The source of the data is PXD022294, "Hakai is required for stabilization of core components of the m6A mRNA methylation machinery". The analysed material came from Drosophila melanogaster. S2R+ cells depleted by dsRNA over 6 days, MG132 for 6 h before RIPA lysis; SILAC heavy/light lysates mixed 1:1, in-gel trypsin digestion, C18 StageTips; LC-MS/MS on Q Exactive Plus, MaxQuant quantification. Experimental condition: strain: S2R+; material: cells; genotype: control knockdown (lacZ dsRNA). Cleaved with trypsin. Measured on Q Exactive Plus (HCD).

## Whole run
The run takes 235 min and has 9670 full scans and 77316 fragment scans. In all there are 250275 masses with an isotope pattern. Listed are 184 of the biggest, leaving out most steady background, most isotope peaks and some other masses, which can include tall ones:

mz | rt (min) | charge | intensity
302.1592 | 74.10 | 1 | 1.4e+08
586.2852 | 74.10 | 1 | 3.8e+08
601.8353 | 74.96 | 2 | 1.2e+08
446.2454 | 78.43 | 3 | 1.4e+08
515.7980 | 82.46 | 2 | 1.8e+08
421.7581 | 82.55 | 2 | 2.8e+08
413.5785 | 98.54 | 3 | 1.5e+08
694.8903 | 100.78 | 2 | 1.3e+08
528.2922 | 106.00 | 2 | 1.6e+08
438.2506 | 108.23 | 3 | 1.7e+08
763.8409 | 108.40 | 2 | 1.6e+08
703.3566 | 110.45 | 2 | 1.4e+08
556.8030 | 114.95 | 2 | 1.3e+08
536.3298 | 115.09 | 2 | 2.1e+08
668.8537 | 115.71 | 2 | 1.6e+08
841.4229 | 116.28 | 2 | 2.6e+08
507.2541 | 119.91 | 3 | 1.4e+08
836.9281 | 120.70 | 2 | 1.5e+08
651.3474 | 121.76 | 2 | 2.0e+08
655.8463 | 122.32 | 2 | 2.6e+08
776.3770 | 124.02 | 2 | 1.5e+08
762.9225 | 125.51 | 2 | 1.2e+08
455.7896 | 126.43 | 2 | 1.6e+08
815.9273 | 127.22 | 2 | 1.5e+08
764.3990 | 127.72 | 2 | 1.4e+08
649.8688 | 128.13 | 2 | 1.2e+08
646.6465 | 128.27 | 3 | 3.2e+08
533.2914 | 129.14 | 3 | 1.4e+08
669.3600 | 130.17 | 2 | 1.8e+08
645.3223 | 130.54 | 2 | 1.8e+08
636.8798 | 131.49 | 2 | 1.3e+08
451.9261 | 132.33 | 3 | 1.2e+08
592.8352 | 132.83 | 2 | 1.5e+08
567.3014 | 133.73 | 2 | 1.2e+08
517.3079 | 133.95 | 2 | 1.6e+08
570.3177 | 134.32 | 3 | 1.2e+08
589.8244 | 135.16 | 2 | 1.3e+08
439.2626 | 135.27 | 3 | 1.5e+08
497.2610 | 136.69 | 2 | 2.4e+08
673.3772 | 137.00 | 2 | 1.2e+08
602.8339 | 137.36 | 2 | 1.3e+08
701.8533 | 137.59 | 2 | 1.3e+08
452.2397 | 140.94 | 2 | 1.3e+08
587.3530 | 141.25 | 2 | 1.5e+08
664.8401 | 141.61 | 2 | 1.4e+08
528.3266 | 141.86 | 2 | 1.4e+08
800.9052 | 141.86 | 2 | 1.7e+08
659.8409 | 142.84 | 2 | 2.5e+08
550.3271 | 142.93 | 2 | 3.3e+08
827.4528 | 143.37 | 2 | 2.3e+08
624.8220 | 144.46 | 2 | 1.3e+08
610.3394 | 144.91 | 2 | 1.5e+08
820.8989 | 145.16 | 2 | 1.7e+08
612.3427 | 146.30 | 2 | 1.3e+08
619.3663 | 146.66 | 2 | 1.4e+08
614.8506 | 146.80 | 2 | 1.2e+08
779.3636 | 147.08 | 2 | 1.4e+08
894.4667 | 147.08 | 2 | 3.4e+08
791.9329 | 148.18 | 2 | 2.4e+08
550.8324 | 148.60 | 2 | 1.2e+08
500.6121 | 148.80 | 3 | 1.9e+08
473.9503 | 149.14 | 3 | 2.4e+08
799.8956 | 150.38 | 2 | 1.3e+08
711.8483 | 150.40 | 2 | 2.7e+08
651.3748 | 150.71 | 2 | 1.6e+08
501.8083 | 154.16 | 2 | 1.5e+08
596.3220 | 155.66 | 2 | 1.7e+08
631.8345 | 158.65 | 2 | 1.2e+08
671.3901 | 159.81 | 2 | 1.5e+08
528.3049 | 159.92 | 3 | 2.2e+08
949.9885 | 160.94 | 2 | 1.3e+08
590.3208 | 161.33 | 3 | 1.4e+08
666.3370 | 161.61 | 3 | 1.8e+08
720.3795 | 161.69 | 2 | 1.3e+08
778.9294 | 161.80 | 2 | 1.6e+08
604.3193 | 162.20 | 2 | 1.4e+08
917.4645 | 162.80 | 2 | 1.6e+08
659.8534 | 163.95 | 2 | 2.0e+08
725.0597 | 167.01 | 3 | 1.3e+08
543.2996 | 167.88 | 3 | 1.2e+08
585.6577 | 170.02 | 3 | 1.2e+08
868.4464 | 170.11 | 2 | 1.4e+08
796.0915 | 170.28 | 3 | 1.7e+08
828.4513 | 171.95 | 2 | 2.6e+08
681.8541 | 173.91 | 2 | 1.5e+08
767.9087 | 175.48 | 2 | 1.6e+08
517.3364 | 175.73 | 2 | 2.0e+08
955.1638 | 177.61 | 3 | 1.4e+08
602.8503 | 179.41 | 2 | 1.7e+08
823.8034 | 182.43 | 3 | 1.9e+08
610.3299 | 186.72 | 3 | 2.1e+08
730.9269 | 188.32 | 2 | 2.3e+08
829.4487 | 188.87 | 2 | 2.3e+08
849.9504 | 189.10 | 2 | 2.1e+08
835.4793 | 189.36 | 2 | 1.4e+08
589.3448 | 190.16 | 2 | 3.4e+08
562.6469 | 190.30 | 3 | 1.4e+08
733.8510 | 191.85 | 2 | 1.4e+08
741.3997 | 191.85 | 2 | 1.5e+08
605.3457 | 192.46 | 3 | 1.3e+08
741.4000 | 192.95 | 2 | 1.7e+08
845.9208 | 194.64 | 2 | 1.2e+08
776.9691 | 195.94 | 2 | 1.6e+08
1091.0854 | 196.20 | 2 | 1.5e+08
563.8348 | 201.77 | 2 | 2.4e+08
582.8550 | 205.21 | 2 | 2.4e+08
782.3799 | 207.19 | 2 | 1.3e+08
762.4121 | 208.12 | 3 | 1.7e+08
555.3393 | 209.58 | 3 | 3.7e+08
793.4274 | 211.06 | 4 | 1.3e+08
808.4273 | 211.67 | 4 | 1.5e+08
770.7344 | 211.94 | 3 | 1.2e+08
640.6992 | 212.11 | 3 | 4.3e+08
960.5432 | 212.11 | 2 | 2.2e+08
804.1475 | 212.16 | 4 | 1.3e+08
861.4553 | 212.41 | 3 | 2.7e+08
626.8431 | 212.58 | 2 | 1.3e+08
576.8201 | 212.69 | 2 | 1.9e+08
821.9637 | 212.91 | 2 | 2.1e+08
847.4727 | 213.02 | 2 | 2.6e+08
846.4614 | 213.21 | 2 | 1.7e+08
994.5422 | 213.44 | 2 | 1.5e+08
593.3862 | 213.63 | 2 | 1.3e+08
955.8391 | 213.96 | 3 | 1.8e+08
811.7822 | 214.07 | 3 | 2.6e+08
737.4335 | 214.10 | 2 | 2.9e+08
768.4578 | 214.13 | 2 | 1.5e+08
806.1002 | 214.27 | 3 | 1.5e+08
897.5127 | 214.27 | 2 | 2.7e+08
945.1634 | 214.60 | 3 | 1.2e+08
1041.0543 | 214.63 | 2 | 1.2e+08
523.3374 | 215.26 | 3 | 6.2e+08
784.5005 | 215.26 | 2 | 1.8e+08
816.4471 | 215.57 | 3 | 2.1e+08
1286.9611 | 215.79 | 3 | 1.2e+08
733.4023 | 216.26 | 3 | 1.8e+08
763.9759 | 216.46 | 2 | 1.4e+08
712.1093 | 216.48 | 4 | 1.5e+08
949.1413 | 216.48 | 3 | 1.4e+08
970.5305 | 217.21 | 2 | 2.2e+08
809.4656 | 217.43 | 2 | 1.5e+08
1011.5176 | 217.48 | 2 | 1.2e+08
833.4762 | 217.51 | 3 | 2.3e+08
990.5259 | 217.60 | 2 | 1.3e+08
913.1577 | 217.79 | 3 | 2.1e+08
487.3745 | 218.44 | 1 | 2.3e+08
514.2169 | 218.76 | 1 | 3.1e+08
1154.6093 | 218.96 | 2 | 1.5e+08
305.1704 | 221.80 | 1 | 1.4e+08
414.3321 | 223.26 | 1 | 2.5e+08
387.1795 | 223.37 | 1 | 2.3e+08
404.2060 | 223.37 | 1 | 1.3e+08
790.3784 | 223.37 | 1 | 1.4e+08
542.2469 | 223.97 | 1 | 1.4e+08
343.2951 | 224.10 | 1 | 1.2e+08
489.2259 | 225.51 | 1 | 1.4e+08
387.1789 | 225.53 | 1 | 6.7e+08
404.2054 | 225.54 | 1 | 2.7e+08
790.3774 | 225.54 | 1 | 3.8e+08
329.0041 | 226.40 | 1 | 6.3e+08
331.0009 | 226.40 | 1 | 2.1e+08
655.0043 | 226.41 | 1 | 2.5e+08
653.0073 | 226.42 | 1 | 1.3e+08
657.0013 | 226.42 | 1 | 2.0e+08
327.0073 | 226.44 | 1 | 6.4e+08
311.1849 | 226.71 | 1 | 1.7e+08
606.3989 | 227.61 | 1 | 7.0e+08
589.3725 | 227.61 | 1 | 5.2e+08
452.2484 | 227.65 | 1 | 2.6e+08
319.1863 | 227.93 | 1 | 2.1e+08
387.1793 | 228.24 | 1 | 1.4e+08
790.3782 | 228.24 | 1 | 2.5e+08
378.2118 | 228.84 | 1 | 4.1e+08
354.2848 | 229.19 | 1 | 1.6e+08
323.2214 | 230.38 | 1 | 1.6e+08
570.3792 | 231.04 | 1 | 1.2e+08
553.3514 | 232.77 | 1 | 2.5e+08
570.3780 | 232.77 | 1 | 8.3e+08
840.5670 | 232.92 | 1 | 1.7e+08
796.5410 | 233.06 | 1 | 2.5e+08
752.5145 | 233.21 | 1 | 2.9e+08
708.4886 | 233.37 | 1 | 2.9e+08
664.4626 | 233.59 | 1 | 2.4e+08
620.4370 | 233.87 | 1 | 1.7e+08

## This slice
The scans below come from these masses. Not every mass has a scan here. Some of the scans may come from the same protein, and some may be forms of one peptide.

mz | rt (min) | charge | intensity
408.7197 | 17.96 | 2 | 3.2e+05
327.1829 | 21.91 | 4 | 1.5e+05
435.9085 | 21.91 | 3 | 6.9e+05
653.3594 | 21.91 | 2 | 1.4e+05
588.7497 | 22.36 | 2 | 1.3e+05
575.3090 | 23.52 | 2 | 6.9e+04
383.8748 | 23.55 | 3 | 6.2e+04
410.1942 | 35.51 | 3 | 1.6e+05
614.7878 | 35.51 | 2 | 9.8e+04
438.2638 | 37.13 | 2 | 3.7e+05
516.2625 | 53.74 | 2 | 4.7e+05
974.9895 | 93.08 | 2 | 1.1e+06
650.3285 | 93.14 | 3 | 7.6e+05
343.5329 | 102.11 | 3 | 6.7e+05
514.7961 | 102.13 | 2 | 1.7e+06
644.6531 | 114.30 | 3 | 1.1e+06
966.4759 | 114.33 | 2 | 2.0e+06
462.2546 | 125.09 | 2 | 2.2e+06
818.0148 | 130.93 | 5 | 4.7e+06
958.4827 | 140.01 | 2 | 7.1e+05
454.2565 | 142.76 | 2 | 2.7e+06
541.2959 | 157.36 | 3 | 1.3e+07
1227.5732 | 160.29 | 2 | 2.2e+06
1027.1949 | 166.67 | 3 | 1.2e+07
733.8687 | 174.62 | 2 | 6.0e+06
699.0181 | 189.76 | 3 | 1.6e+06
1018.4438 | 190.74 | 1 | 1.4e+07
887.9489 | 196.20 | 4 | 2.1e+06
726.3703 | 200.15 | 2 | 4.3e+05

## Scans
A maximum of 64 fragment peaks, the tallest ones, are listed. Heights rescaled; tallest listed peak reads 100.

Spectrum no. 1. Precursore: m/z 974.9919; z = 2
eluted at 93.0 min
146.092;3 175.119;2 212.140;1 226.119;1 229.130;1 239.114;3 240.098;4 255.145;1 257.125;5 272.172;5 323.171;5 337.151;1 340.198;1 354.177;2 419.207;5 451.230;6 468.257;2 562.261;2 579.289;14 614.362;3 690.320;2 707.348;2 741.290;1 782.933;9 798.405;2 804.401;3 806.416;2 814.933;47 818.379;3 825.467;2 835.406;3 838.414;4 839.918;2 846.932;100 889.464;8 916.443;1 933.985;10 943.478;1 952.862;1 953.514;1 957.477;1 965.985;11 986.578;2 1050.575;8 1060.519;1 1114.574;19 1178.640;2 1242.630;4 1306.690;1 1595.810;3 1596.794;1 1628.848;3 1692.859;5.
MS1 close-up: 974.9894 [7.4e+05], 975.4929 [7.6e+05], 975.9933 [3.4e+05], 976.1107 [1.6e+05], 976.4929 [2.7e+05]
Best match: QQPPQQQPQPM[+15.9949]LIM[+15.9949]PR (prob. 99%)
Ion assignments: y1+ 175.119, y2+ 272.172, y3+ 419.207, y7+ 889.464, y9+ 1114.574, y10+ 1242.630, y13+ 1595.810, y13++ 798.405, y14+ 1692.859, y14++ 846.932, b2+ 257.125, b3+ 354.177, b4+ 451.230, b5+ 579.289, b6+ 707.348, b7+ 835.406, b9+ 1060.519, y2-NH3+ 255.145, y7-CH4SO+ 825.467, y9-CH4SO+ 1050.575, y10-CH4SO+ 1178.640, y11-CH4SO+ 1306.690, y14-CH4SO+ 1628.848, y14-CH4SO++ 814.933, y14-NH3++ 838.414, b2-H2O+ 239.114, b2-NH3+ 240.098, b3-NH3+ 337.151, b5-NH3+ 562.261, b6-NH3+ 690.320, b7-NH3+ 818.379, a2+ 229.130, p-H2O++ 965.985, int(QP) 226.119, int(QPP) 323.171

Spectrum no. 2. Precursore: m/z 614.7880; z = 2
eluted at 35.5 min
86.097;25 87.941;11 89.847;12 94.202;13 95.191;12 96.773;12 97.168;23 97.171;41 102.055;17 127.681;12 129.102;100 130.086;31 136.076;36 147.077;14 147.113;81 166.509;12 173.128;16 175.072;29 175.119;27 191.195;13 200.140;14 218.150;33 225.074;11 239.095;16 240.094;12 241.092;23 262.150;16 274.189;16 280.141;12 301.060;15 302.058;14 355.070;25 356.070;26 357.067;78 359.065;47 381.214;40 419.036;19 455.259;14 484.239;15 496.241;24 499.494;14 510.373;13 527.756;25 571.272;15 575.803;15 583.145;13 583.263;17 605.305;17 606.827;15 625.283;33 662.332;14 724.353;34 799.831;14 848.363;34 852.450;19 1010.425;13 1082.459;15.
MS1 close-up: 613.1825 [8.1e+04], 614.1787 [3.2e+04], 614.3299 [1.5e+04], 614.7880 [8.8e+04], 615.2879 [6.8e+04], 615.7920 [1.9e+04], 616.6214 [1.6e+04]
Best match: SSSDKVEDYAK (prob. 99%)
Ion assignments: y1+ 147.113, y2+ 218.150, y3+ 381.214, y4+ 496.241, y5+ 625.283, y6+ 724.353, y7+ 852.450, y8++ 484.239, y9++ 527.756, y10++ 571.272, b2+ 175.072, b8+ 848.363, b10+ 1082.459, y1-H2O+ 129.102, y1-NH3+ 130.086, y2-H2O+ 200.140, a2+ 147.077, E immonium 102.055, Y immonium 136.076

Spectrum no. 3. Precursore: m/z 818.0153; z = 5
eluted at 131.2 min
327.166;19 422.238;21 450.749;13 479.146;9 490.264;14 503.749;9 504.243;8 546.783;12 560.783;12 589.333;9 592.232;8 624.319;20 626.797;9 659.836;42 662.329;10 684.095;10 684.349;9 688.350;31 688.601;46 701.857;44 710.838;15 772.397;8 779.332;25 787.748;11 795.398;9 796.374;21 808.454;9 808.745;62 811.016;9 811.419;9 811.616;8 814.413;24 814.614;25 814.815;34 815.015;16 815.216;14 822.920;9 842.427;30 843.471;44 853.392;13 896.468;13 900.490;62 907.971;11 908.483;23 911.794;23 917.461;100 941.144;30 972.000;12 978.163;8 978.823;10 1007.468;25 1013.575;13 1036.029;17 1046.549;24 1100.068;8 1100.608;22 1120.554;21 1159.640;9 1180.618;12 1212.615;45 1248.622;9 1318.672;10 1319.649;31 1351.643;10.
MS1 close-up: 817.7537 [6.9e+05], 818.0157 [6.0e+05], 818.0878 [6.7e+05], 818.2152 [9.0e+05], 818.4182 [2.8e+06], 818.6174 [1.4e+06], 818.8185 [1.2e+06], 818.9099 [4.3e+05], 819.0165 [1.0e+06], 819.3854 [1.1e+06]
Best match: QPPQHPQGPGIQAPQTPQQQQFM[+15.9949]QHSRPLAEVLGTGR (prob. 60%)
Ion assignments: y16++ 907.971, y17++ 972.000, y18++ 1036.029, y19++ 1100.068, y21++ 1212.615, y21+++ 808.745, y22+++ 842.427, y24+++ 917.461, y25+++ 941.144, y21-CH4SO++ 1180.618, b7-NH3+ 796.374, b8-NH3+ 853.392, b10-NH3+ 1007.468, b10-H2O++ 503.749, b10-NH3++ 504.243, b11-NH3+ 1120.554, b11-NH3++ 560.783, b12-NH3+ 1248.622, b12-H2O++ 624.319, b13-H2O+ 1318.672, b13-NH3+ 1319.649, b13-H2O++ 659.836, b15-H2O++ 772.397, b16-H2O++ 822.920, p-H2O^5 814.413, p-NH3^5 814.614, int(PQT) 327.166, p-NH3^5 iso1 814.815, p-NH3^5 iso2 815.015, p-NH3^5 iso3 815.216
Apparently also in the isolation window: LEQHSTVIGDDGVSLGPVQTGSVR [z=3] - b7+ 795.398, y8+ 843.471, y9+ 900.490, b8+ 908.483, y10+ 1013.575, y11+ 1100.608, b13+ 1351.643

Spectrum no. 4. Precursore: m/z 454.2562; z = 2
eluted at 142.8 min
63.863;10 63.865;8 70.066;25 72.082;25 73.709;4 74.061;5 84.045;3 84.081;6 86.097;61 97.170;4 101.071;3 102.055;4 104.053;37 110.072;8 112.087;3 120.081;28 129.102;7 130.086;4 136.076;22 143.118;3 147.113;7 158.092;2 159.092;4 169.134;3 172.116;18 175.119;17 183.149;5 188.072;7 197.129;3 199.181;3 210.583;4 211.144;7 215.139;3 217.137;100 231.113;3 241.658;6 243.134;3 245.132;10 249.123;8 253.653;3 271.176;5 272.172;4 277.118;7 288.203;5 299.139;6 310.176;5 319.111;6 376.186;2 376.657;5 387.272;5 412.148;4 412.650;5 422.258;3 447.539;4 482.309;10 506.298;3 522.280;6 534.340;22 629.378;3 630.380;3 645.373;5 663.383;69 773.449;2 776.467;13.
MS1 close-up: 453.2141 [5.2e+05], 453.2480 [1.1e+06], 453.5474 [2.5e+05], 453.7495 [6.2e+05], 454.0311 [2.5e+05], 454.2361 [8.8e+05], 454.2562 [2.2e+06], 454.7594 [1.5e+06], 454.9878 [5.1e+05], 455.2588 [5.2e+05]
Best match: MIEFVIR (prob. 99%)
Ion assignments: y1+ 175.119, y2+ 288.203, y3+ 387.272, y4+ 534.340, y5+ 663.383, y6+ 776.467, b2+ 245.132, y1-NH3+ 158.092, y2-NH3+ 271.176, y5-H2O+ 645.373, a2+ 217.137, int(IE-CO) 215.139, int(IE) 243.134, int(EF-CO) 249.123, int(EF) 277.118, int(EFV) 376.186, V immonium 72.082, E-H2O immonium 84.045, L/I immonium 86.097, E immonium 102.055, M immonium 104.053, R-NH3 immonium 112.087, F immonium 120.081

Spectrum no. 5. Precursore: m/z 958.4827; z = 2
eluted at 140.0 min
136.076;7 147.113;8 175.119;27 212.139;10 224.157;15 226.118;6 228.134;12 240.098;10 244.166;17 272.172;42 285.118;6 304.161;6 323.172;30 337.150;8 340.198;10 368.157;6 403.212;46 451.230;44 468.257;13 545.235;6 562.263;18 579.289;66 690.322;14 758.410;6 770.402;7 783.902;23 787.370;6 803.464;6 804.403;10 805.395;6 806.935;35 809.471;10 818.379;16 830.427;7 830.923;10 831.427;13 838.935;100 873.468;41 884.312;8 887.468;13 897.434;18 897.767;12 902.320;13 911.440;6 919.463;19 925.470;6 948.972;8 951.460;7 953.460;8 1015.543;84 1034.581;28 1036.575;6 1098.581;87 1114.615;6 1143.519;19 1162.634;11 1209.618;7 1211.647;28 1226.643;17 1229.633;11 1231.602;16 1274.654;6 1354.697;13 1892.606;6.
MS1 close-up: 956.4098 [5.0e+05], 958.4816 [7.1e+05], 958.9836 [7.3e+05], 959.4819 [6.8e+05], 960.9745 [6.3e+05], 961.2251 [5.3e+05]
Best match: [-17.0265]-QQPPQQQPQPM[+15.9949]LIMPR (prob. 98%)
Ion assignments: y1+ 175.119, y2+ 272.172, y3+ 403.212, y7+ 873.468, y9+ 1098.581, y10+ 1226.643, y11+ 1354.697, y14++ 838.935, b2+ 240.098, b3+ 337.150, b5+ 562.263, b6+ 690.322, b7+ 818.379, y7-CH4SO+ 809.471, y9-CH4SO+ 1034.581, y10-CH4SO+ 1162.634, y10-NH3+ 1209.618, y14-CH4SO++ 806.935, y14-NH3++ 830.427, b5-NH3+ 545.235, int(QP) 226.118, int(QPP) 323.172, int(QPPQ) 451.230, int(PPQQQ) 579.289, y14-NH3++ iso1 830.923, y14-NH3++ iso2 831.427

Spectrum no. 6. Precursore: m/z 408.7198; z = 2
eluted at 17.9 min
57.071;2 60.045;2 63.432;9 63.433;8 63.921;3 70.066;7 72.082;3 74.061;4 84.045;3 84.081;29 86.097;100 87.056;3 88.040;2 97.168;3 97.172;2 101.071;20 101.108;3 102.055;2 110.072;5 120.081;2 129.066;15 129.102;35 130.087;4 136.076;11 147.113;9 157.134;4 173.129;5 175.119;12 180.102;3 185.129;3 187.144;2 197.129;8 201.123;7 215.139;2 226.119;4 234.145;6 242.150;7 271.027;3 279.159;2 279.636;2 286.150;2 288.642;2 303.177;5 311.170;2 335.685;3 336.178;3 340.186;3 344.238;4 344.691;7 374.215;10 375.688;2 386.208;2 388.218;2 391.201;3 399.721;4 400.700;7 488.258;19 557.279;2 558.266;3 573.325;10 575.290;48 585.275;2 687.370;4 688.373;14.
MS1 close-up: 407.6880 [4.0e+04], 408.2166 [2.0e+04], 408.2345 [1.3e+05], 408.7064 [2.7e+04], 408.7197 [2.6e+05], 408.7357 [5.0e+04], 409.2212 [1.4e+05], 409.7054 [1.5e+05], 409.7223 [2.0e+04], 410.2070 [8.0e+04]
Best match: GALSNAQR (prob. 99%)
Ion assignments: y1+ 175.119, y2+ 303.177, y3+ 374.215, y4+ 488.258, y5+ 575.290, y6+ 688.373, y6++ 344.691, b2+ 129.066, b3+ 242.150, y2-NH3+ 286.150, y5-H2O+ 557.279, y5-NH3+ 558.266, y5-NH3++ 279.636, y6-H2O++ 335.685, y6-NH3++ 336.178, b4-H2O+ 311.170, a2+ 101.071, int(AL-CO) 157.134, int(LS-CO) 173.129, int(AL) 185.129, int(LS) 201.123, S immonium 60.045, Q-NH3 immonium 84.045, L/I immonium 86.097, N immonium 87.056

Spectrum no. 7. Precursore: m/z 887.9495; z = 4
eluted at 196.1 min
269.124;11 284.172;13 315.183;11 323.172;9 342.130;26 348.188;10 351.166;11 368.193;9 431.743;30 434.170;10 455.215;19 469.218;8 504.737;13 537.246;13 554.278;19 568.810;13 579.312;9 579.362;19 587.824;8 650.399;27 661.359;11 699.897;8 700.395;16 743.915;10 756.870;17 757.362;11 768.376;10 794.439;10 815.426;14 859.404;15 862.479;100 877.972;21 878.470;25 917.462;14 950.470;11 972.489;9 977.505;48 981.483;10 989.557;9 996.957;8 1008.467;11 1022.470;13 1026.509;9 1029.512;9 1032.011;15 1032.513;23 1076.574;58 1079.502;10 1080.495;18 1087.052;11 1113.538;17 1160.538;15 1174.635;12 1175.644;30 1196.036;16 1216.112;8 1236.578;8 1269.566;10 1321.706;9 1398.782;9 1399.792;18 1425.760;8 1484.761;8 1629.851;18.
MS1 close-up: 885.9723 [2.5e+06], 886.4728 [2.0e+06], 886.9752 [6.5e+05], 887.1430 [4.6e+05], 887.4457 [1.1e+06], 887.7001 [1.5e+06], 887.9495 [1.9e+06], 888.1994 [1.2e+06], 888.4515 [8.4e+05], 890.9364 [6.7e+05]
Best match: NGPVWKPPIANFYTQGM[+15.9949]PDELVVDPDAPVVHK via the M+2 peak (prob. 99%)
Ion assignments: y2+ 284.172, y5+ 579.362, y6+ 650.399, y8+ 862.479, y8++ 431.743, y9+ 977.505, y10+ 1076.574, y11+ 1175.644, y15+ 1629.851, y15++ 815.426, y17++ 917.462, y18++ 981.483, y19++ 1032.011, y20++ 1113.538, b3+ 269.124, b4+ 368.193, b5+ 554.278, b9+ 989.557, b11+ 1174.635, b11++ 587.824, b12+ 1321.706, b12++ 661.359, b13+ 1484.761, y18-H2O++ 972.489, b4-NH3+ 351.166, b5-NH3+ 537.246, b11-NH3++ 579.312, b17-H2O++ 950.470, int(WK) 315.183, int(PDE) 342.130, int(TQGM[+15.9949]) 434.170, int(PDEL) 455.215, y19++ iso1 1032.513

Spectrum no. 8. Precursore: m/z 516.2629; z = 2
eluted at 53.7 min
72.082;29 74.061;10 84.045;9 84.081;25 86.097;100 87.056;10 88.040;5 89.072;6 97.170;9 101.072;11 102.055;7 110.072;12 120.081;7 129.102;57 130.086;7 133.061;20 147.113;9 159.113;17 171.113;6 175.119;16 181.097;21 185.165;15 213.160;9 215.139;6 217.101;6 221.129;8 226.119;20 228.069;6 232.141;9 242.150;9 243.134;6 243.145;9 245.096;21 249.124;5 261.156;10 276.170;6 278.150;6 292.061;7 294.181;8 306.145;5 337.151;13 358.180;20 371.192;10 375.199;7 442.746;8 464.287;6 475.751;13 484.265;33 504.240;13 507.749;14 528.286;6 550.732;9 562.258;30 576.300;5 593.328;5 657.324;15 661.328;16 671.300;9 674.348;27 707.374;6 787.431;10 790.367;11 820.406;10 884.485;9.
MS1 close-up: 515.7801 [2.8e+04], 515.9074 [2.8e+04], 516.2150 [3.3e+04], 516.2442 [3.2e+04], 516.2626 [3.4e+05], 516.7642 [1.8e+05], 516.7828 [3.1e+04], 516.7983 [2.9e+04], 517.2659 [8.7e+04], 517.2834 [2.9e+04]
Best match: M[+15.9949]PLGLENKN (prob. 99%)
Ion assignments: y1+ 133.061, y2+ 261.156, y3+ 375.199, y4+ 504.240, y6+ 674.348, y7+ 787.431, y8+ 884.485, y8++ 442.746, b2+ 245.096, b3+ 358.180, b5+ 528.286, b6+ 657.324, y2-H2O+ 243.145, b2-CH4SO+ 181.097, b3-CH4SO+ 294.181, b5-CH4SO+ 464.287, b6-CH4SO+ 593.328, b7-CH4SO+ 707.374, a2+ 217.101, p-CH4SO++ 484.265, p-NH3++ 507.749, E-H2O immonium 84.045, K-NH3 immonium 84.081, L/I immonium 86.097, N immonium 87.056, E immonium 102.055

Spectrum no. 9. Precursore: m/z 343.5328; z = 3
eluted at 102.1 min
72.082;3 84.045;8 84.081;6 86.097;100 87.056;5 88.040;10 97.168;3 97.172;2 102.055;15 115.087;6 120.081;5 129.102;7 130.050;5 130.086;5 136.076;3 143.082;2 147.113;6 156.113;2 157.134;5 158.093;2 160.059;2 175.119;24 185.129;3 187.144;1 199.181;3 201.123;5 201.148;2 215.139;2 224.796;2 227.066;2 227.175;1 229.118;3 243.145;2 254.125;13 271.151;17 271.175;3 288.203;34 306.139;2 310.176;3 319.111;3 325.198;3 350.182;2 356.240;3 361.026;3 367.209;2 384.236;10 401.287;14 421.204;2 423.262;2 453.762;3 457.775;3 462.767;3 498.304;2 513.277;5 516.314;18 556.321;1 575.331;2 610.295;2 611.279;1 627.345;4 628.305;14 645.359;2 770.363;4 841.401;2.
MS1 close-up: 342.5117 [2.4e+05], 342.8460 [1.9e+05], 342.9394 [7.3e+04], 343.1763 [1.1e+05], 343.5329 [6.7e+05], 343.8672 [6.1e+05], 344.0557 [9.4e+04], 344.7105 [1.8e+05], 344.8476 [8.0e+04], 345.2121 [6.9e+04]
Best match: NRLEDLIR (prob. 99%)
Ion assignments: y1+ 175.119, y2+ 288.203, y3+ 401.287, y3++ 201.148, y4+ 516.314, y5+ 645.359, y7++ 457.775, b2+ 271.151, b3+ 384.236, b4+ 513.277, b5+ 628.305, y1-NH3+ 158.093, y2-NH3+ 271.175, y4-H2O+ 498.304, y5-H2O+ 627.345, b2-NH3+ 254.125, b3-NH3+ 367.209, b5-H2O+ 610.295, b5-NH3+ 611.279, a1+ 87.056, a3+ 356.240, int(LI-CO) 199.181, int(DL-CO) 201.123, int(LI) 227.175, int(DL) 229.118, E-H2O immonium 84.045, L/I immonium 86.097, D immonium 88.040, E immonium 102.055

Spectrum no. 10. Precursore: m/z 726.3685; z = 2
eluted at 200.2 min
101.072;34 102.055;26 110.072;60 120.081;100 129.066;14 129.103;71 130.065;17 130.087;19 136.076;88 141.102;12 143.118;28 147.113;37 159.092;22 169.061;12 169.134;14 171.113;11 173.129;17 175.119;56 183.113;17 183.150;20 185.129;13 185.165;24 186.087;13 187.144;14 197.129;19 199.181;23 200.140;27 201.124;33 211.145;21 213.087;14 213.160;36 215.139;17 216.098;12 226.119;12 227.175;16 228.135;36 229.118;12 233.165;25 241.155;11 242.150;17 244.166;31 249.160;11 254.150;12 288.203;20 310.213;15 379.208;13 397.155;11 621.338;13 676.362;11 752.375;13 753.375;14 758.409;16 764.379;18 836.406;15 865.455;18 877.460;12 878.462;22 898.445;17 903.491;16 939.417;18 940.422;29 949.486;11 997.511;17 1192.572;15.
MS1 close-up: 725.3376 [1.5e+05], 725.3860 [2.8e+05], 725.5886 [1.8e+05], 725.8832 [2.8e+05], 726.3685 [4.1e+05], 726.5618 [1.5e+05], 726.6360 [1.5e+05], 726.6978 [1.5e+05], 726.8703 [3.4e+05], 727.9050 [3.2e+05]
Best match: ISEQQLMEIFGR via the M+1 peak (prob. 50%); or ISEQQ[+0.9840]LMEIFGR (prob. 10%)
The extra dalton could be deamidation or an isotope peak.
Ion assignments, assuming the first: y1+ 175.119, y3+ 379.208, y5+ 621.338, y6+ 752.375, y7+ 865.455, b2+ 201.124, b2-H2O+ 183.113, a2+ 173.129, Q immonium 101.072, E immonium 102.055, F immonium 120.081, y6+ iso1 753.375

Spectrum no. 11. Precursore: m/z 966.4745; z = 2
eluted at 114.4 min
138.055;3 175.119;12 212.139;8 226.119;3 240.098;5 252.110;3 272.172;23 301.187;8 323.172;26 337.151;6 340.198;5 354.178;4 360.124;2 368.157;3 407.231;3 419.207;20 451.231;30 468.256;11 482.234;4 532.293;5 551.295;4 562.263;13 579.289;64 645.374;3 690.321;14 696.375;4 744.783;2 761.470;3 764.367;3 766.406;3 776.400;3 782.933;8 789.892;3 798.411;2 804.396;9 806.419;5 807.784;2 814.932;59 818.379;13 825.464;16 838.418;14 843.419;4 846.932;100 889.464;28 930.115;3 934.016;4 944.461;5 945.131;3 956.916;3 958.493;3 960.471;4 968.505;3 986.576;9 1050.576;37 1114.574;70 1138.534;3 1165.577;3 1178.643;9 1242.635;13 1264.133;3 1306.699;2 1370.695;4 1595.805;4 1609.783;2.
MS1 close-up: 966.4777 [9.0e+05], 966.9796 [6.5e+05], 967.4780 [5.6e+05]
Against scan 5, this peptide measures about 15.98 Da heavier. Recurring here: scan 5's b2+, b3+, b5+, b6+, b7+, y1+ and y2+. Moved by the same mass, divided by the ion's charge: scan 5's y7+ to 889.464, y9+ to 1114.574, y10+ to 1242.635, y11+ to 1370.695, y14++ to 846.932.
Best match: [-17.0265]-QQPPQQQPQPM[+15.9949]LIM[+15.9949]PR (prob. 99%)
Ion assignments: y1+ 175.119, y2+ 272.172, y3+ 419.207, y4+ 532.293, y5+ 645.374, y7+ 889.464, y9+ 1114.574, y10+ 1242.635, y11+ 1370.695, y13+ 1595.805, y13++ 798.411, y14++ 846.932, b2+ 240.098, b3+ 337.151, b5+ 562.263, b6+ 690.321, b7+ 818.379, y7-CH4SO+ 825.464, y9-CH4SO+ 1050.576, y10-CH4SO+ 1178.643, y11-CH4SO+ 1306.699, y13-CH4SO++ 766.406, y13-NH3++ 789.892, y14-CH4SO++ 814.932, y14-NH3++ 838.418, int(QP) 226.119, int(QPP) 323.172, int(PQQ) 354.178, int(QPPQ) 451.231, int(PQQQ) 482.234, int(PPQQQ) 579.289, int(PQPM[+15.9949]LI) 696.375

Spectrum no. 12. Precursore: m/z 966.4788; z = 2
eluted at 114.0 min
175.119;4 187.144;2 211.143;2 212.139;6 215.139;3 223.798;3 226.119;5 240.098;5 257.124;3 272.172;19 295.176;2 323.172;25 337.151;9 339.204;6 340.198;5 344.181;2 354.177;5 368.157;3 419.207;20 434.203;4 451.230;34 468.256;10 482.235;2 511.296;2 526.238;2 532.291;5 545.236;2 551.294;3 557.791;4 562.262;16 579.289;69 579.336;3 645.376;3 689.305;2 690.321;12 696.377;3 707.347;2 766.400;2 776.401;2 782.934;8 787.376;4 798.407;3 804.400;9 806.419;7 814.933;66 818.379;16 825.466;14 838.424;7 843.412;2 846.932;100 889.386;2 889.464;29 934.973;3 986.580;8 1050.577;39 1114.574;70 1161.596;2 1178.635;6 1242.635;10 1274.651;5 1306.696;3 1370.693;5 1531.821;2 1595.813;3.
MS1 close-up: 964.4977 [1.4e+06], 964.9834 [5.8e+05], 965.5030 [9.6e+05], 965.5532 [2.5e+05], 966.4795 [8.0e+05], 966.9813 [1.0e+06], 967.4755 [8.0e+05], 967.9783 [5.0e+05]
The same precursor as scan 11 and at about the same time. The peaks in common include that scan's y5+, y7+, y9+, y10+, y11+, y13+, y13++ and y14++.
Best match: [-17.0265]-QQPPQQQPQPM[+15.9949]LIM[+15.9949]PR (prob. 99%)
Ion assignments: y1+ 175.119, y2+ 272.172, y3+ 419.207, y4+ 532.291, y5+ 645.376, y7+ 889.464, y9+ 1114.574, y9++ 557.791, y10+ 1242.635, y11+ 1370.693, y13+ 1595.813, y13++ 798.407, y14++ 846.932, b2+ 240.098, b3+ 337.151, b4+ 434.203, b5+ 562.262, b6+ 690.321, b7+ 818.379, y7-CH4SO+ 825.466, y9-CH4SO+ 1050.577, y10-CH4SO+ 1178.635, y11-CH4SO+ 1306.696, y14-CH4SO++ 814.933, y14-NH3++ 838.424, b5-NH3+ 545.236, int(QP) 226.119, int(QQ) 257.124, int(QPP) 323.172, int(PQQ) 354.177, int(QPPQ) 451.230, int(PQQQ) 482.235, int(PPQQQ) 579.289, int(PQPM[+15.9949]LI) 696.377, int(PQQQPQ) 707.347

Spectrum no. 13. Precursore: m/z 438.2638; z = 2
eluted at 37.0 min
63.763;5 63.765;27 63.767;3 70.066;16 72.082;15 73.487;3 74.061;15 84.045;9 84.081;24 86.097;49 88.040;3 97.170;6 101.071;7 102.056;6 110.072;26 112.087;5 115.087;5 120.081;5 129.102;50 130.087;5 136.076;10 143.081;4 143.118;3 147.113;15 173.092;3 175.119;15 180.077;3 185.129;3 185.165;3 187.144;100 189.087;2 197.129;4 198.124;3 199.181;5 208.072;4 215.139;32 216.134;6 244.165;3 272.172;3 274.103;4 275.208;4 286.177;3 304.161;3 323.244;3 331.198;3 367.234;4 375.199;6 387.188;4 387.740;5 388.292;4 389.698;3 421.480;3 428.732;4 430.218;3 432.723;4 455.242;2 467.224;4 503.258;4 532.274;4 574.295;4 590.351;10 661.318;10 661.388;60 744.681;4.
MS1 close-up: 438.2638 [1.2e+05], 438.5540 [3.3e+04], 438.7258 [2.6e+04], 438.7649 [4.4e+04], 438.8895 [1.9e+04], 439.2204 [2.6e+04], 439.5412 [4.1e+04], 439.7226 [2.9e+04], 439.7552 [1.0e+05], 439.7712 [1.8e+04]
Best match: TLASDLKK (prob. 99%)
Ion assignments: y1+ 147.113, y2+ 275.208, y3+ 388.292, y5+ 590.351, y6+ 661.388, y6++ 331.198, y7++ 387.740, b2+ 215.139, b3+ 286.177, y1-H2O+ 129.102, y1-NH3+ 130.087, b2-H2O+ 197.129, a1+ 74.061, a2+ 187.144, int(LA) 185.129, int(ASD) 274.103, int(LASD) 387.188, K-NH3 immonium 84.081, L/I immonium 86.097, D immonium 88.040

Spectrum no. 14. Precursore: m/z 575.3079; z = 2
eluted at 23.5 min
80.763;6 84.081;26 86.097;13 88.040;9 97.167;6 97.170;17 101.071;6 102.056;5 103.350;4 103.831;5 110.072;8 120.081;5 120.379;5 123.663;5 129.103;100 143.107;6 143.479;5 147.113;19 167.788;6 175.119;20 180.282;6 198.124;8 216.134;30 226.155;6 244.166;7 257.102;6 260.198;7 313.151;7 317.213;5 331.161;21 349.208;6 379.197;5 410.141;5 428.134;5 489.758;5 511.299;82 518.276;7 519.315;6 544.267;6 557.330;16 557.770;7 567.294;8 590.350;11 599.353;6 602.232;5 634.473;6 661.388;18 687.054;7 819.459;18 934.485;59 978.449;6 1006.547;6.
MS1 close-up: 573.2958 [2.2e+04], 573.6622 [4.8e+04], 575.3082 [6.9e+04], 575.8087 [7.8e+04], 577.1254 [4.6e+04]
Best match: SKDSAAASATLK (prob. 99%)
Ion assignments: y1+ 147.113, y2+ 260.198, y5+ 519.315, y6+ 590.350, y7+ 661.388, y9+ 819.459, y10+ 934.485, b2+ 216.134, b3+ 331.161, y1-H2O+ 129.103, b2-H2O+ 198.124, b3-H2O+ 313.151, K-NH3 immonium 84.081, L/I immonium 86.097, D immonium 88.040

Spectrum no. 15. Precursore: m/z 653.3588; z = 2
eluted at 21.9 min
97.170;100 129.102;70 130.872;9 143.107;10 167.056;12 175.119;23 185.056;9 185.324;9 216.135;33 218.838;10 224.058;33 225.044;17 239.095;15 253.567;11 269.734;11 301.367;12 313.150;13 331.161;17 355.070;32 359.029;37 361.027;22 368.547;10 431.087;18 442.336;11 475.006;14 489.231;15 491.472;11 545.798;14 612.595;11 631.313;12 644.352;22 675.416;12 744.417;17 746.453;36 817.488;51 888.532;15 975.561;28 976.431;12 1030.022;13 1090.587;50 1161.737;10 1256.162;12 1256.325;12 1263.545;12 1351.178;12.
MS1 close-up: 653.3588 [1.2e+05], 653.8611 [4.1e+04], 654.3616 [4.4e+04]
Relative to scan 14, this peptide measures about 156.10 Da heavier. Recurring here: scan 14's b2+ and b3+. Moved by the same mass: scan 14's y5+ to 675.416 (y6+ here), y6+ to 746.453 (y7+ here), y7+ to 817.488 (y8+ here), y9+ to 975.561 (y10+ here), y10+ to 1090.587 (y11+ here).
Best match: SKDSAAASATLKR (prob. 99%)
Ion assignments: y1+ 175.119, y6+ 675.416, y7+ 746.453, y8+ 817.488, y9+ 888.532, y10+ 975.561, y11+ 1090.587, y11++ 545.798, b2+ 216.135, b3+ 331.161, b5+ 489.231, b3-H2O+ 313.150, p-H2O++ 644.352

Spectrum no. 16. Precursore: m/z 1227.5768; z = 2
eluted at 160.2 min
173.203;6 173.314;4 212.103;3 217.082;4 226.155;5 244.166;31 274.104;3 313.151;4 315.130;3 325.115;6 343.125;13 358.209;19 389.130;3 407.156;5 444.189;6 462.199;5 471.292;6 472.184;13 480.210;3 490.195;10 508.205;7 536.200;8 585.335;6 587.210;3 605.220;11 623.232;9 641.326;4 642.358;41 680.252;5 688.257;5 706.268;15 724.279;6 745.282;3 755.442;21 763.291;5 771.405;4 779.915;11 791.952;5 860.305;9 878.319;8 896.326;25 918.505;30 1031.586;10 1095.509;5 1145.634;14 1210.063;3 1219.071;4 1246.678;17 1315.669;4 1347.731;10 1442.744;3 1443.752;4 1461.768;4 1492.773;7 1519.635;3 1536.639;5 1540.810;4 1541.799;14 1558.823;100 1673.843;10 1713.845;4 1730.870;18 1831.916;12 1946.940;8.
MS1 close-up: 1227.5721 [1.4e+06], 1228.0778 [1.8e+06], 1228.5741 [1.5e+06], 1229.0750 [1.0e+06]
Best match: ESGSFDTGDPNTTNLYLGNLNPK (prob. 99%)
Ion assignments: y2+ 244.166, y3+ 358.209, y4+ 471.292, y5+ 585.335, y6+ 642.358, y7+ 755.442, y8+ 918.505, y9+ 1031.586, y10+ 1145.634, y11+ 1246.678, y12+ 1347.731, y13+ 1461.768, y14+ 1558.823, y14++ 779.915, y15+ 1673.843, y16+ 1730.870, y17+ 1831.916, y18+ 1946.940, b2+ 217.082, b3+ 274.104, b5+ 508.205, b6+ 623.232, b7+ 724.279, b9+ 896.326, b15+ 1536.639, y2-H2O+ 226.155, y13-H2O+ 1443.752, y14-H2O+ 1540.810, y14-NH3+ 1541.799, y14-NH3++ 771.405, y16-NH3+ 1713.845, b4-H2O+ 343.125, b5-H2O+ 490.195, b6-H2O+ 605.220, b7-H2O+ 706.268, b8-H2O+ 763.291, b9-H2O+ 878.319, a5+ 480.210, p-NH3++ 1219.071, int(PN) 212.103, int(PNT) 313.151, int(DTGD) 389.130, int(GSFD) 407.156, int(PNTTNL) 641.326

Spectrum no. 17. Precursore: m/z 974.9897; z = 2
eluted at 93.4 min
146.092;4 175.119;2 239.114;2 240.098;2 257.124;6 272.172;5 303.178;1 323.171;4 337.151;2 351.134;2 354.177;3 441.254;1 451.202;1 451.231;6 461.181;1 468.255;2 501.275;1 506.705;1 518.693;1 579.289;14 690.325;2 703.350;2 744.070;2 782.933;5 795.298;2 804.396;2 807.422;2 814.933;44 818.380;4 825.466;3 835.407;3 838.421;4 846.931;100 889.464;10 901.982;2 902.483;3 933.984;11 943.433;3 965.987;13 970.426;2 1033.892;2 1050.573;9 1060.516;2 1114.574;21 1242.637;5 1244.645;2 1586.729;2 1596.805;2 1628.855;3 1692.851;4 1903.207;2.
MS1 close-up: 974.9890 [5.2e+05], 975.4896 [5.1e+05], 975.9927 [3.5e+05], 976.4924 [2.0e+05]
Same precursor as scan 1 and at about the same time. Recurring here: scan 1's b9+, y1+, y2+, y7+, y9+, y10+, y14+ and y14++.
Best match: QQPPQQQPQPM[+15.9949]LIM[+15.9949]PR (prob. 99%)
Ion assignments: y1+ 175.119, y2+ 272.172, y7+ 889.464, y9+ 1114.574, y10+ 1242.637, y14+ 1692.851, y14++ 846.931, b2+ 257.124, b3+ 354.177, b4+ 451.231, b5+ 579.289, b7+ 835.407, b9+ 1060.516, y7-CH4SO+ 825.466, y9-CH4SO+ 1050.573, y14-CH4SO+ 1628.855, y14-CH4SO++ 814.933, y14-NH3++ 838.421, b2-H2O+ 239.114, b2-NH3+ 240.098, b3-NH3+ 337.151, b6-NH3+ 690.325, b7-NH3+ 818.380, p-H2O++ 965.987, int(QPP) 323.171

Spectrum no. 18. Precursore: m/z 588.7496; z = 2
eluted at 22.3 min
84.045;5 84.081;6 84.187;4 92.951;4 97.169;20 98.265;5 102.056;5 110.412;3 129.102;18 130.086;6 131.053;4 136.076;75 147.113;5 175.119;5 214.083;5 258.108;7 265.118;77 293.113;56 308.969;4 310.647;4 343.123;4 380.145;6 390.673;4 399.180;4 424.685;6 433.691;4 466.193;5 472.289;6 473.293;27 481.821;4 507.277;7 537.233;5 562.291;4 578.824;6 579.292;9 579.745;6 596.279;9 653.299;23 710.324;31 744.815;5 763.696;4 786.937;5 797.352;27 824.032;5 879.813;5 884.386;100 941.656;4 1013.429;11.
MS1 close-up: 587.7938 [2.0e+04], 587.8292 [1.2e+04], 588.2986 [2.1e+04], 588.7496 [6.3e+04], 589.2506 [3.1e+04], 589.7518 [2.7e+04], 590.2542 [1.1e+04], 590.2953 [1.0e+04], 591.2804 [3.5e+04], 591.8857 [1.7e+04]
Best match: YESSGGGGGSYR (prob. 99%)
Ion assignments: y1+ 175.119, y6+ 596.279, y7+ 653.299, y8+ 710.324, y9+ 797.352, y9++ 399.180, y10+ 884.386, y11+ 1013.429, b2+ 293.113, b3+ 380.145, y10-H2O++ 433.691, a2+ 265.118, p-H2O++ 579.745, E-H2O immonium 84.045, E immonium 102.056, Y immonium 136.076

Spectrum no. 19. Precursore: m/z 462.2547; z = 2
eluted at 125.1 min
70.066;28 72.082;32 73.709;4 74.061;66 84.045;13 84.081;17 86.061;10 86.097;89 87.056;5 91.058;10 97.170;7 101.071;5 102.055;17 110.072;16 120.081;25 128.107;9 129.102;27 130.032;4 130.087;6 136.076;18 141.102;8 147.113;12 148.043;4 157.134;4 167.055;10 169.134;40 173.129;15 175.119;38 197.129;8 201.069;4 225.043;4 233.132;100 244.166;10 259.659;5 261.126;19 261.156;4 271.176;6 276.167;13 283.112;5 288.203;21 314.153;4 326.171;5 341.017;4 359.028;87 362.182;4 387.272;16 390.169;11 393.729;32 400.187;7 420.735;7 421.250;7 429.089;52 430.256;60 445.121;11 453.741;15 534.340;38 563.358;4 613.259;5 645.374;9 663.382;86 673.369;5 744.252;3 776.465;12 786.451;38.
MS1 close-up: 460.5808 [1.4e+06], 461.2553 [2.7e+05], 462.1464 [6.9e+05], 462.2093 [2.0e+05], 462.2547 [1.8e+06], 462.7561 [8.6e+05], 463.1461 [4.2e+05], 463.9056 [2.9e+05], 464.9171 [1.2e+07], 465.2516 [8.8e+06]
Compared with scan 4, the neutral mass is about 16.00 Da heavier. Shared peaks include that scan's y1+, y2+, y3+, y4+, y5+ and y6+. Shifted by that mass: that scan's b2+ to 261.126.
Best match: M[+15.9949]IEFVIR (prob. 99%)
Ion assignments: y1+ 175.119, y2+ 288.203, y3+ 387.272, y4+ 534.340, y5+ 663.382, y6+ 776.465, b2+ 261.126, b3+ 390.169, y2-NH3+ 271.176, y5-H2O+ 645.374, b2-CH4SO+ 197.129, b3-CH4SO+ 326.171, a2+ 233.132, p-CH4SO++ 430.256, p-NH3++ 453.741, V immonium 72.082, E-H2O immonium 84.045, L/I immonium 86.097, E immonium 102.055, F immonium 120.081

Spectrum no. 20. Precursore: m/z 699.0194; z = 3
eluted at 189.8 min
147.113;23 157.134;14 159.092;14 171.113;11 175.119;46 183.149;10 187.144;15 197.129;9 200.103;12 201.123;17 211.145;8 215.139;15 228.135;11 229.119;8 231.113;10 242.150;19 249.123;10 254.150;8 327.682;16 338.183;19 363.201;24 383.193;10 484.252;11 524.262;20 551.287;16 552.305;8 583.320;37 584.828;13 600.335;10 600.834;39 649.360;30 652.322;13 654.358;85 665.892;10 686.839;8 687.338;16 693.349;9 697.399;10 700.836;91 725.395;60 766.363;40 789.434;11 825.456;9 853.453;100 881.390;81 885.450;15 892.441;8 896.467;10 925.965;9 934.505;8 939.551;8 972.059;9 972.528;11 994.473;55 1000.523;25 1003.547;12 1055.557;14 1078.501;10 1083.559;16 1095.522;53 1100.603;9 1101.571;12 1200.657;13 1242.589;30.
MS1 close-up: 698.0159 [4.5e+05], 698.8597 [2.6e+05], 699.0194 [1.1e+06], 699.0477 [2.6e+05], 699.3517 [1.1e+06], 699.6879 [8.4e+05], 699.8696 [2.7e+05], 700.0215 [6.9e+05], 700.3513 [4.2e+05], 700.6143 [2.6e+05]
Best match: none found

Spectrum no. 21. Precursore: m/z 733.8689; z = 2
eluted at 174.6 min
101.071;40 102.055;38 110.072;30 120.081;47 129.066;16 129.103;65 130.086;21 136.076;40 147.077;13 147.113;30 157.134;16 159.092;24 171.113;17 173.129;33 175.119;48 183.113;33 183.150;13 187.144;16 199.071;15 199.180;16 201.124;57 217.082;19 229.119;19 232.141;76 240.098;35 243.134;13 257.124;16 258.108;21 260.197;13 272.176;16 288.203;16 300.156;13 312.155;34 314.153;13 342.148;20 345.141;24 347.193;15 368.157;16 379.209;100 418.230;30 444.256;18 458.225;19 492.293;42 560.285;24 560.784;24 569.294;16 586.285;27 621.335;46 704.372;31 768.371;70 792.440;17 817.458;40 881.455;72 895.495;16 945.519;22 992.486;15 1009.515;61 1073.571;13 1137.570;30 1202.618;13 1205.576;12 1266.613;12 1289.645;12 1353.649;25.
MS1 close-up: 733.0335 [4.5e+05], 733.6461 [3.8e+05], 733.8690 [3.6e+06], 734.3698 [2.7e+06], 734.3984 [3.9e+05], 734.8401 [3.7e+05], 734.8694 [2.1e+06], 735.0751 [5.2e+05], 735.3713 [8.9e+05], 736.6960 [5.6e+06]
Best match: ISEQQLM[+15.9949]EIFGR (prob. 99%)
Ion assignments: y1+ 175.119, y2+ 232.141, y3+ 379.209, y4+ 492.293, y5+ 621.335, y6+ 768.371, y7+ 881.455, y8+ 1009.515, y9+ 1137.570, y9++ 569.294, y10+ 1266.613, y11+ 1353.649, b2+ 201.124, b4+ 458.225, b5+ 586.285, y6-CH4SO+ 704.372, y7-CH4SO+ 817.458, y8-CH4SO+ 945.519, y8-NH3+ 992.486, y9-CH4SO+ 1073.571, y9-H2O++ 560.285, y10-CH4SO+ 1202.618, y11-CH4SO+ 1289.645, b2-H2O+ 183.113, b3-H2O+ 312.155, a2+ 173.129, int(SE-H2O) 199.071, int(SE) 217.082, int(EQ-H2O) 240.098, int(EI) 243.134, int(QQ) 257.124, int(EQ) 258.108, int(SEQ) 345.141, Q immonium 101.071, E immonium 102.055, F immonium 120.081, y9-H2O++ iso1 560.784

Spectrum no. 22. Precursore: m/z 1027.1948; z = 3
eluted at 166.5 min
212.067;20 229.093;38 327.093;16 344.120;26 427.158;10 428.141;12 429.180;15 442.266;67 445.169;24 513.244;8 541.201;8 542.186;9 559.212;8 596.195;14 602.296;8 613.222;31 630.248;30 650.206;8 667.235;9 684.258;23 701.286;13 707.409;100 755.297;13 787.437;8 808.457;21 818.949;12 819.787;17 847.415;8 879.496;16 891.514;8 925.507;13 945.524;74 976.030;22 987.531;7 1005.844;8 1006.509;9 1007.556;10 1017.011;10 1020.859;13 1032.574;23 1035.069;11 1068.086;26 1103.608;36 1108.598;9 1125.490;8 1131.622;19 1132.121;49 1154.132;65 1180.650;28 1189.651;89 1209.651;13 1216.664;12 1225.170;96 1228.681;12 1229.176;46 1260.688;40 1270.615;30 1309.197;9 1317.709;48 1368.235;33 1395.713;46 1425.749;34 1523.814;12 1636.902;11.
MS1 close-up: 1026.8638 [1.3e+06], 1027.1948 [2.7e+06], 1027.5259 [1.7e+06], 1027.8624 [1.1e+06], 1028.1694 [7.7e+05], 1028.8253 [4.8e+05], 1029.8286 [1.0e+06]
Best match: NNDTNAAATAALTNVLKGETTQATPPAPPTK via the M+1 peak (prob. 99%)
Ion assignments: y4+ 442.266, y7+ 707.409, y8+ 808.457, y9+ 879.496, y10+ 1007.556, y11+ 1108.598, y12+ 1209.651, y14+ 1395.713, y15+ 1523.814, y16+ 1636.902, y16++ 818.949, y18++ 925.507, y19++ 976.030, y20++ 1032.574, y21++ 1068.086, y22++ 1103.608, y23++ 1154.132, y24++ 1189.651, y25++ 1225.170, y26++ 1260.688, y27++ 1317.709, y28++ 1368.235, y29++ 1425.749, b2+ 229.093, b3+ 344.120, b4+ 445.169, b5+ 559.212, b6+ 630.248, b7+ 701.286, y24-H2O++ 1180.650, y25-NH3++ 1216.664, y27-NH3++ 1309.197, b2-NH3+ 212.067, b3-NH3+ 327.093, b4-H2O+ 427.158, b4-NH3+ 428.141, b5-H2O+ 541.201, b5-NH3+ 542.186, b6-NH3+ 613.222, b7-NH3+ 684.258, b8-NH3+ 755.297, p-H2O+++ 1020.859

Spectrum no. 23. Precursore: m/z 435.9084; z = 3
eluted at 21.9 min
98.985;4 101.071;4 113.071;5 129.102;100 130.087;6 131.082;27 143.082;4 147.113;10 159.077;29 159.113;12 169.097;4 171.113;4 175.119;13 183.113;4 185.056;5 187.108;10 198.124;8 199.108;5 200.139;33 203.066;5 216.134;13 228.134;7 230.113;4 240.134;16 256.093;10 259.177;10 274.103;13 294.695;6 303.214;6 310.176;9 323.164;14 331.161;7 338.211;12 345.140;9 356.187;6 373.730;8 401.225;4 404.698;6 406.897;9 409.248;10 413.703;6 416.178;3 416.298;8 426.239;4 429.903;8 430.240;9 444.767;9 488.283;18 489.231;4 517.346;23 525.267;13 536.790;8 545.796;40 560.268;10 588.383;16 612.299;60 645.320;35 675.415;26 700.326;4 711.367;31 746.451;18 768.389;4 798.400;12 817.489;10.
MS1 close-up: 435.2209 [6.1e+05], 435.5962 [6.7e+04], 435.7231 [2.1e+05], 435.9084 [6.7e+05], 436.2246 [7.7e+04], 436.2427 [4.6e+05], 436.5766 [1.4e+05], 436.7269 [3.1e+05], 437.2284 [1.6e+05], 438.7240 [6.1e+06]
The same neutral mass as scan 15, in a different charge state and at about the same time. Shared peaks include scan 15's b2+, b3+, b5+, y1+, y6+, y7+, y8+ and y11++.
Best match: SKDSAAASATLKR (prob. 99%)
Ion assignments: y1+ 175.119, y2+ 303.214, y3+ 416.298, y4+ 517.346, y4++ 259.177, y5+ 588.383, y5++ 294.695, y6+ 675.415, y6++ 338.211, y7+ 746.451, y7++ 373.730, y8+ 817.489, y8++ 409.248, y9++ 444.767, y10++ 488.283, y11++ 545.796, y12+++ 406.897, b2+ 216.134, b3+ 331.161, b5+ 489.231, b6+ 560.268, y3-NH3++ 200.139, y11-H2O++ 536.790, b2-H2O+ 198.124, b2-NH3+ 199.108, b8-H2O+ 700.326, p-H2O+++ 429.903, int(SA-CO) 131.082, int(AA) 143.082, int(SA) 159.077, int(DS-H2O) 185.056, int(DS) 203.066, int(SAA) 230.113, int(DSA-H2O) 256.093, int(DSA) 274.103, int(DSAA) 345.140, p-H2O+++ iso1 430.240

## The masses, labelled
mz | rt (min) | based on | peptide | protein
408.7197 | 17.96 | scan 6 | GALSNAQR | LD23810p (Q7K0X5)
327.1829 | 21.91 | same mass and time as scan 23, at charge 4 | SKDSAAASATLKR | LD23810p (Q7K0X5)
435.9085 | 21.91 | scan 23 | SKDSAAASATLKR | LD23810p (Q7K0X5)
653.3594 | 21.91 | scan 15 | SKDSAAASATLKR | LD23810p (Q7K0X5)
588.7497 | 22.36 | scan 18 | YESSGGGGGSYR | Capr
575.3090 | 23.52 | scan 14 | SKDSAAASATLK | LD23810p (Q7K0X5)
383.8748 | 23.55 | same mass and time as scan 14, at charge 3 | SKDSAAASATLK | LD23810p (Q7K0X5)
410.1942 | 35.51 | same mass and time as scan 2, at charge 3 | SSSDKVEDYAK | LD23810p (Q7K0X5)
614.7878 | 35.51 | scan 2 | SSSDKVEDYAK | LD23810p (Q7K0X5)
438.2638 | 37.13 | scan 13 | TLASDLKK | LD23810p (Q7K0X5)
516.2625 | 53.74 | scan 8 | M[+15.9949]PLGLENKN | Capr
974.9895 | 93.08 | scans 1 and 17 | QQPPQQQPQPM[+15.9949]LIM[+15.9949]PR | Capr
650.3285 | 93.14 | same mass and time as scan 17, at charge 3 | QQPPQQQPQPM[+15.9949]LIM[+15.9949]PR | Capr
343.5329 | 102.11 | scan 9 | NRLEDLIR | LD23810p (Q7K0X5)
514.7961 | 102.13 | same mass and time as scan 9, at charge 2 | NRLEDLIR | LD23810p (Q7K0X5)
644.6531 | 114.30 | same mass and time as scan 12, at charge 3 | [-17.0265]-QQPPQQQPQPM[+15.9949]LIM[+15.9949]PR | Capr
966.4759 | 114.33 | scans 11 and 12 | [-17.0265]-QQPPQQQPQPM[+15.9949]LIM[+15.9949]PR | Capr
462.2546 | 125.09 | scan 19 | M[+15.9949]IEFVIR | LD23810p (Q7K0X5)
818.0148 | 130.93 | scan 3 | QPPQHPQGPGIQAPQTPQQQQFM[+15.9949]QHSRPLAEVLGTGR (uncertain) | Capr, if the peptide is right
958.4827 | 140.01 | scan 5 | [-17.0265]-QQPPQQQPQPM[+15.9949]LIMPR | Capr
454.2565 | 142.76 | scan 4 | MIEFVIR | LD23810p (Q7K0X5)
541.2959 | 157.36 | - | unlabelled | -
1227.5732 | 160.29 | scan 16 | ESGSFDTGDPNTTNLYLGNLNPK | LD23810p (Q7K0X5)
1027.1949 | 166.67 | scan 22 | NNDTNAAATAALTNVLKGETTQATPPAPPTK via the M+1 peak | Capr
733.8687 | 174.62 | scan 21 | ISEQQLM[+15.9949]EIFGR | LD23810p (Q7K0X5)
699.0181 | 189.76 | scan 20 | unlabelled | -
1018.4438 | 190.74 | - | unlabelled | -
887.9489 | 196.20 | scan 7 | NGPVWKPPIANFYTQGM[+15.9949]PDELVVDPDAPVVHK via the M+2 peak | LD23810p (Q7K0X5)
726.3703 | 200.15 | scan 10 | ISEQQLMEIFGR via the M+1 peak (uncertain) | LD23810p (Q7K0X5), if the peptide is right

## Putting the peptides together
- Scans 1, 5, 8, 11, 12, 17, 18 and 22: 4 peptides of Caprin homolog (Capr, Q9I7D3). These scans cover residues 614-629, 715-745, 893-904 and 953-961 of its 961 residues. Scan 3 may belong here too.
- Scans 2, 4, 6, 7, 9, 13, 14, 15, 16, 19, 21 and 23: 10 peptides of LD23810p (CG9346, Q7K0X5). These scans cover residues 9-21, 111-129, 204-238, 379-385 and 444-491 of its 958 residues. Scan 10 may belong here too.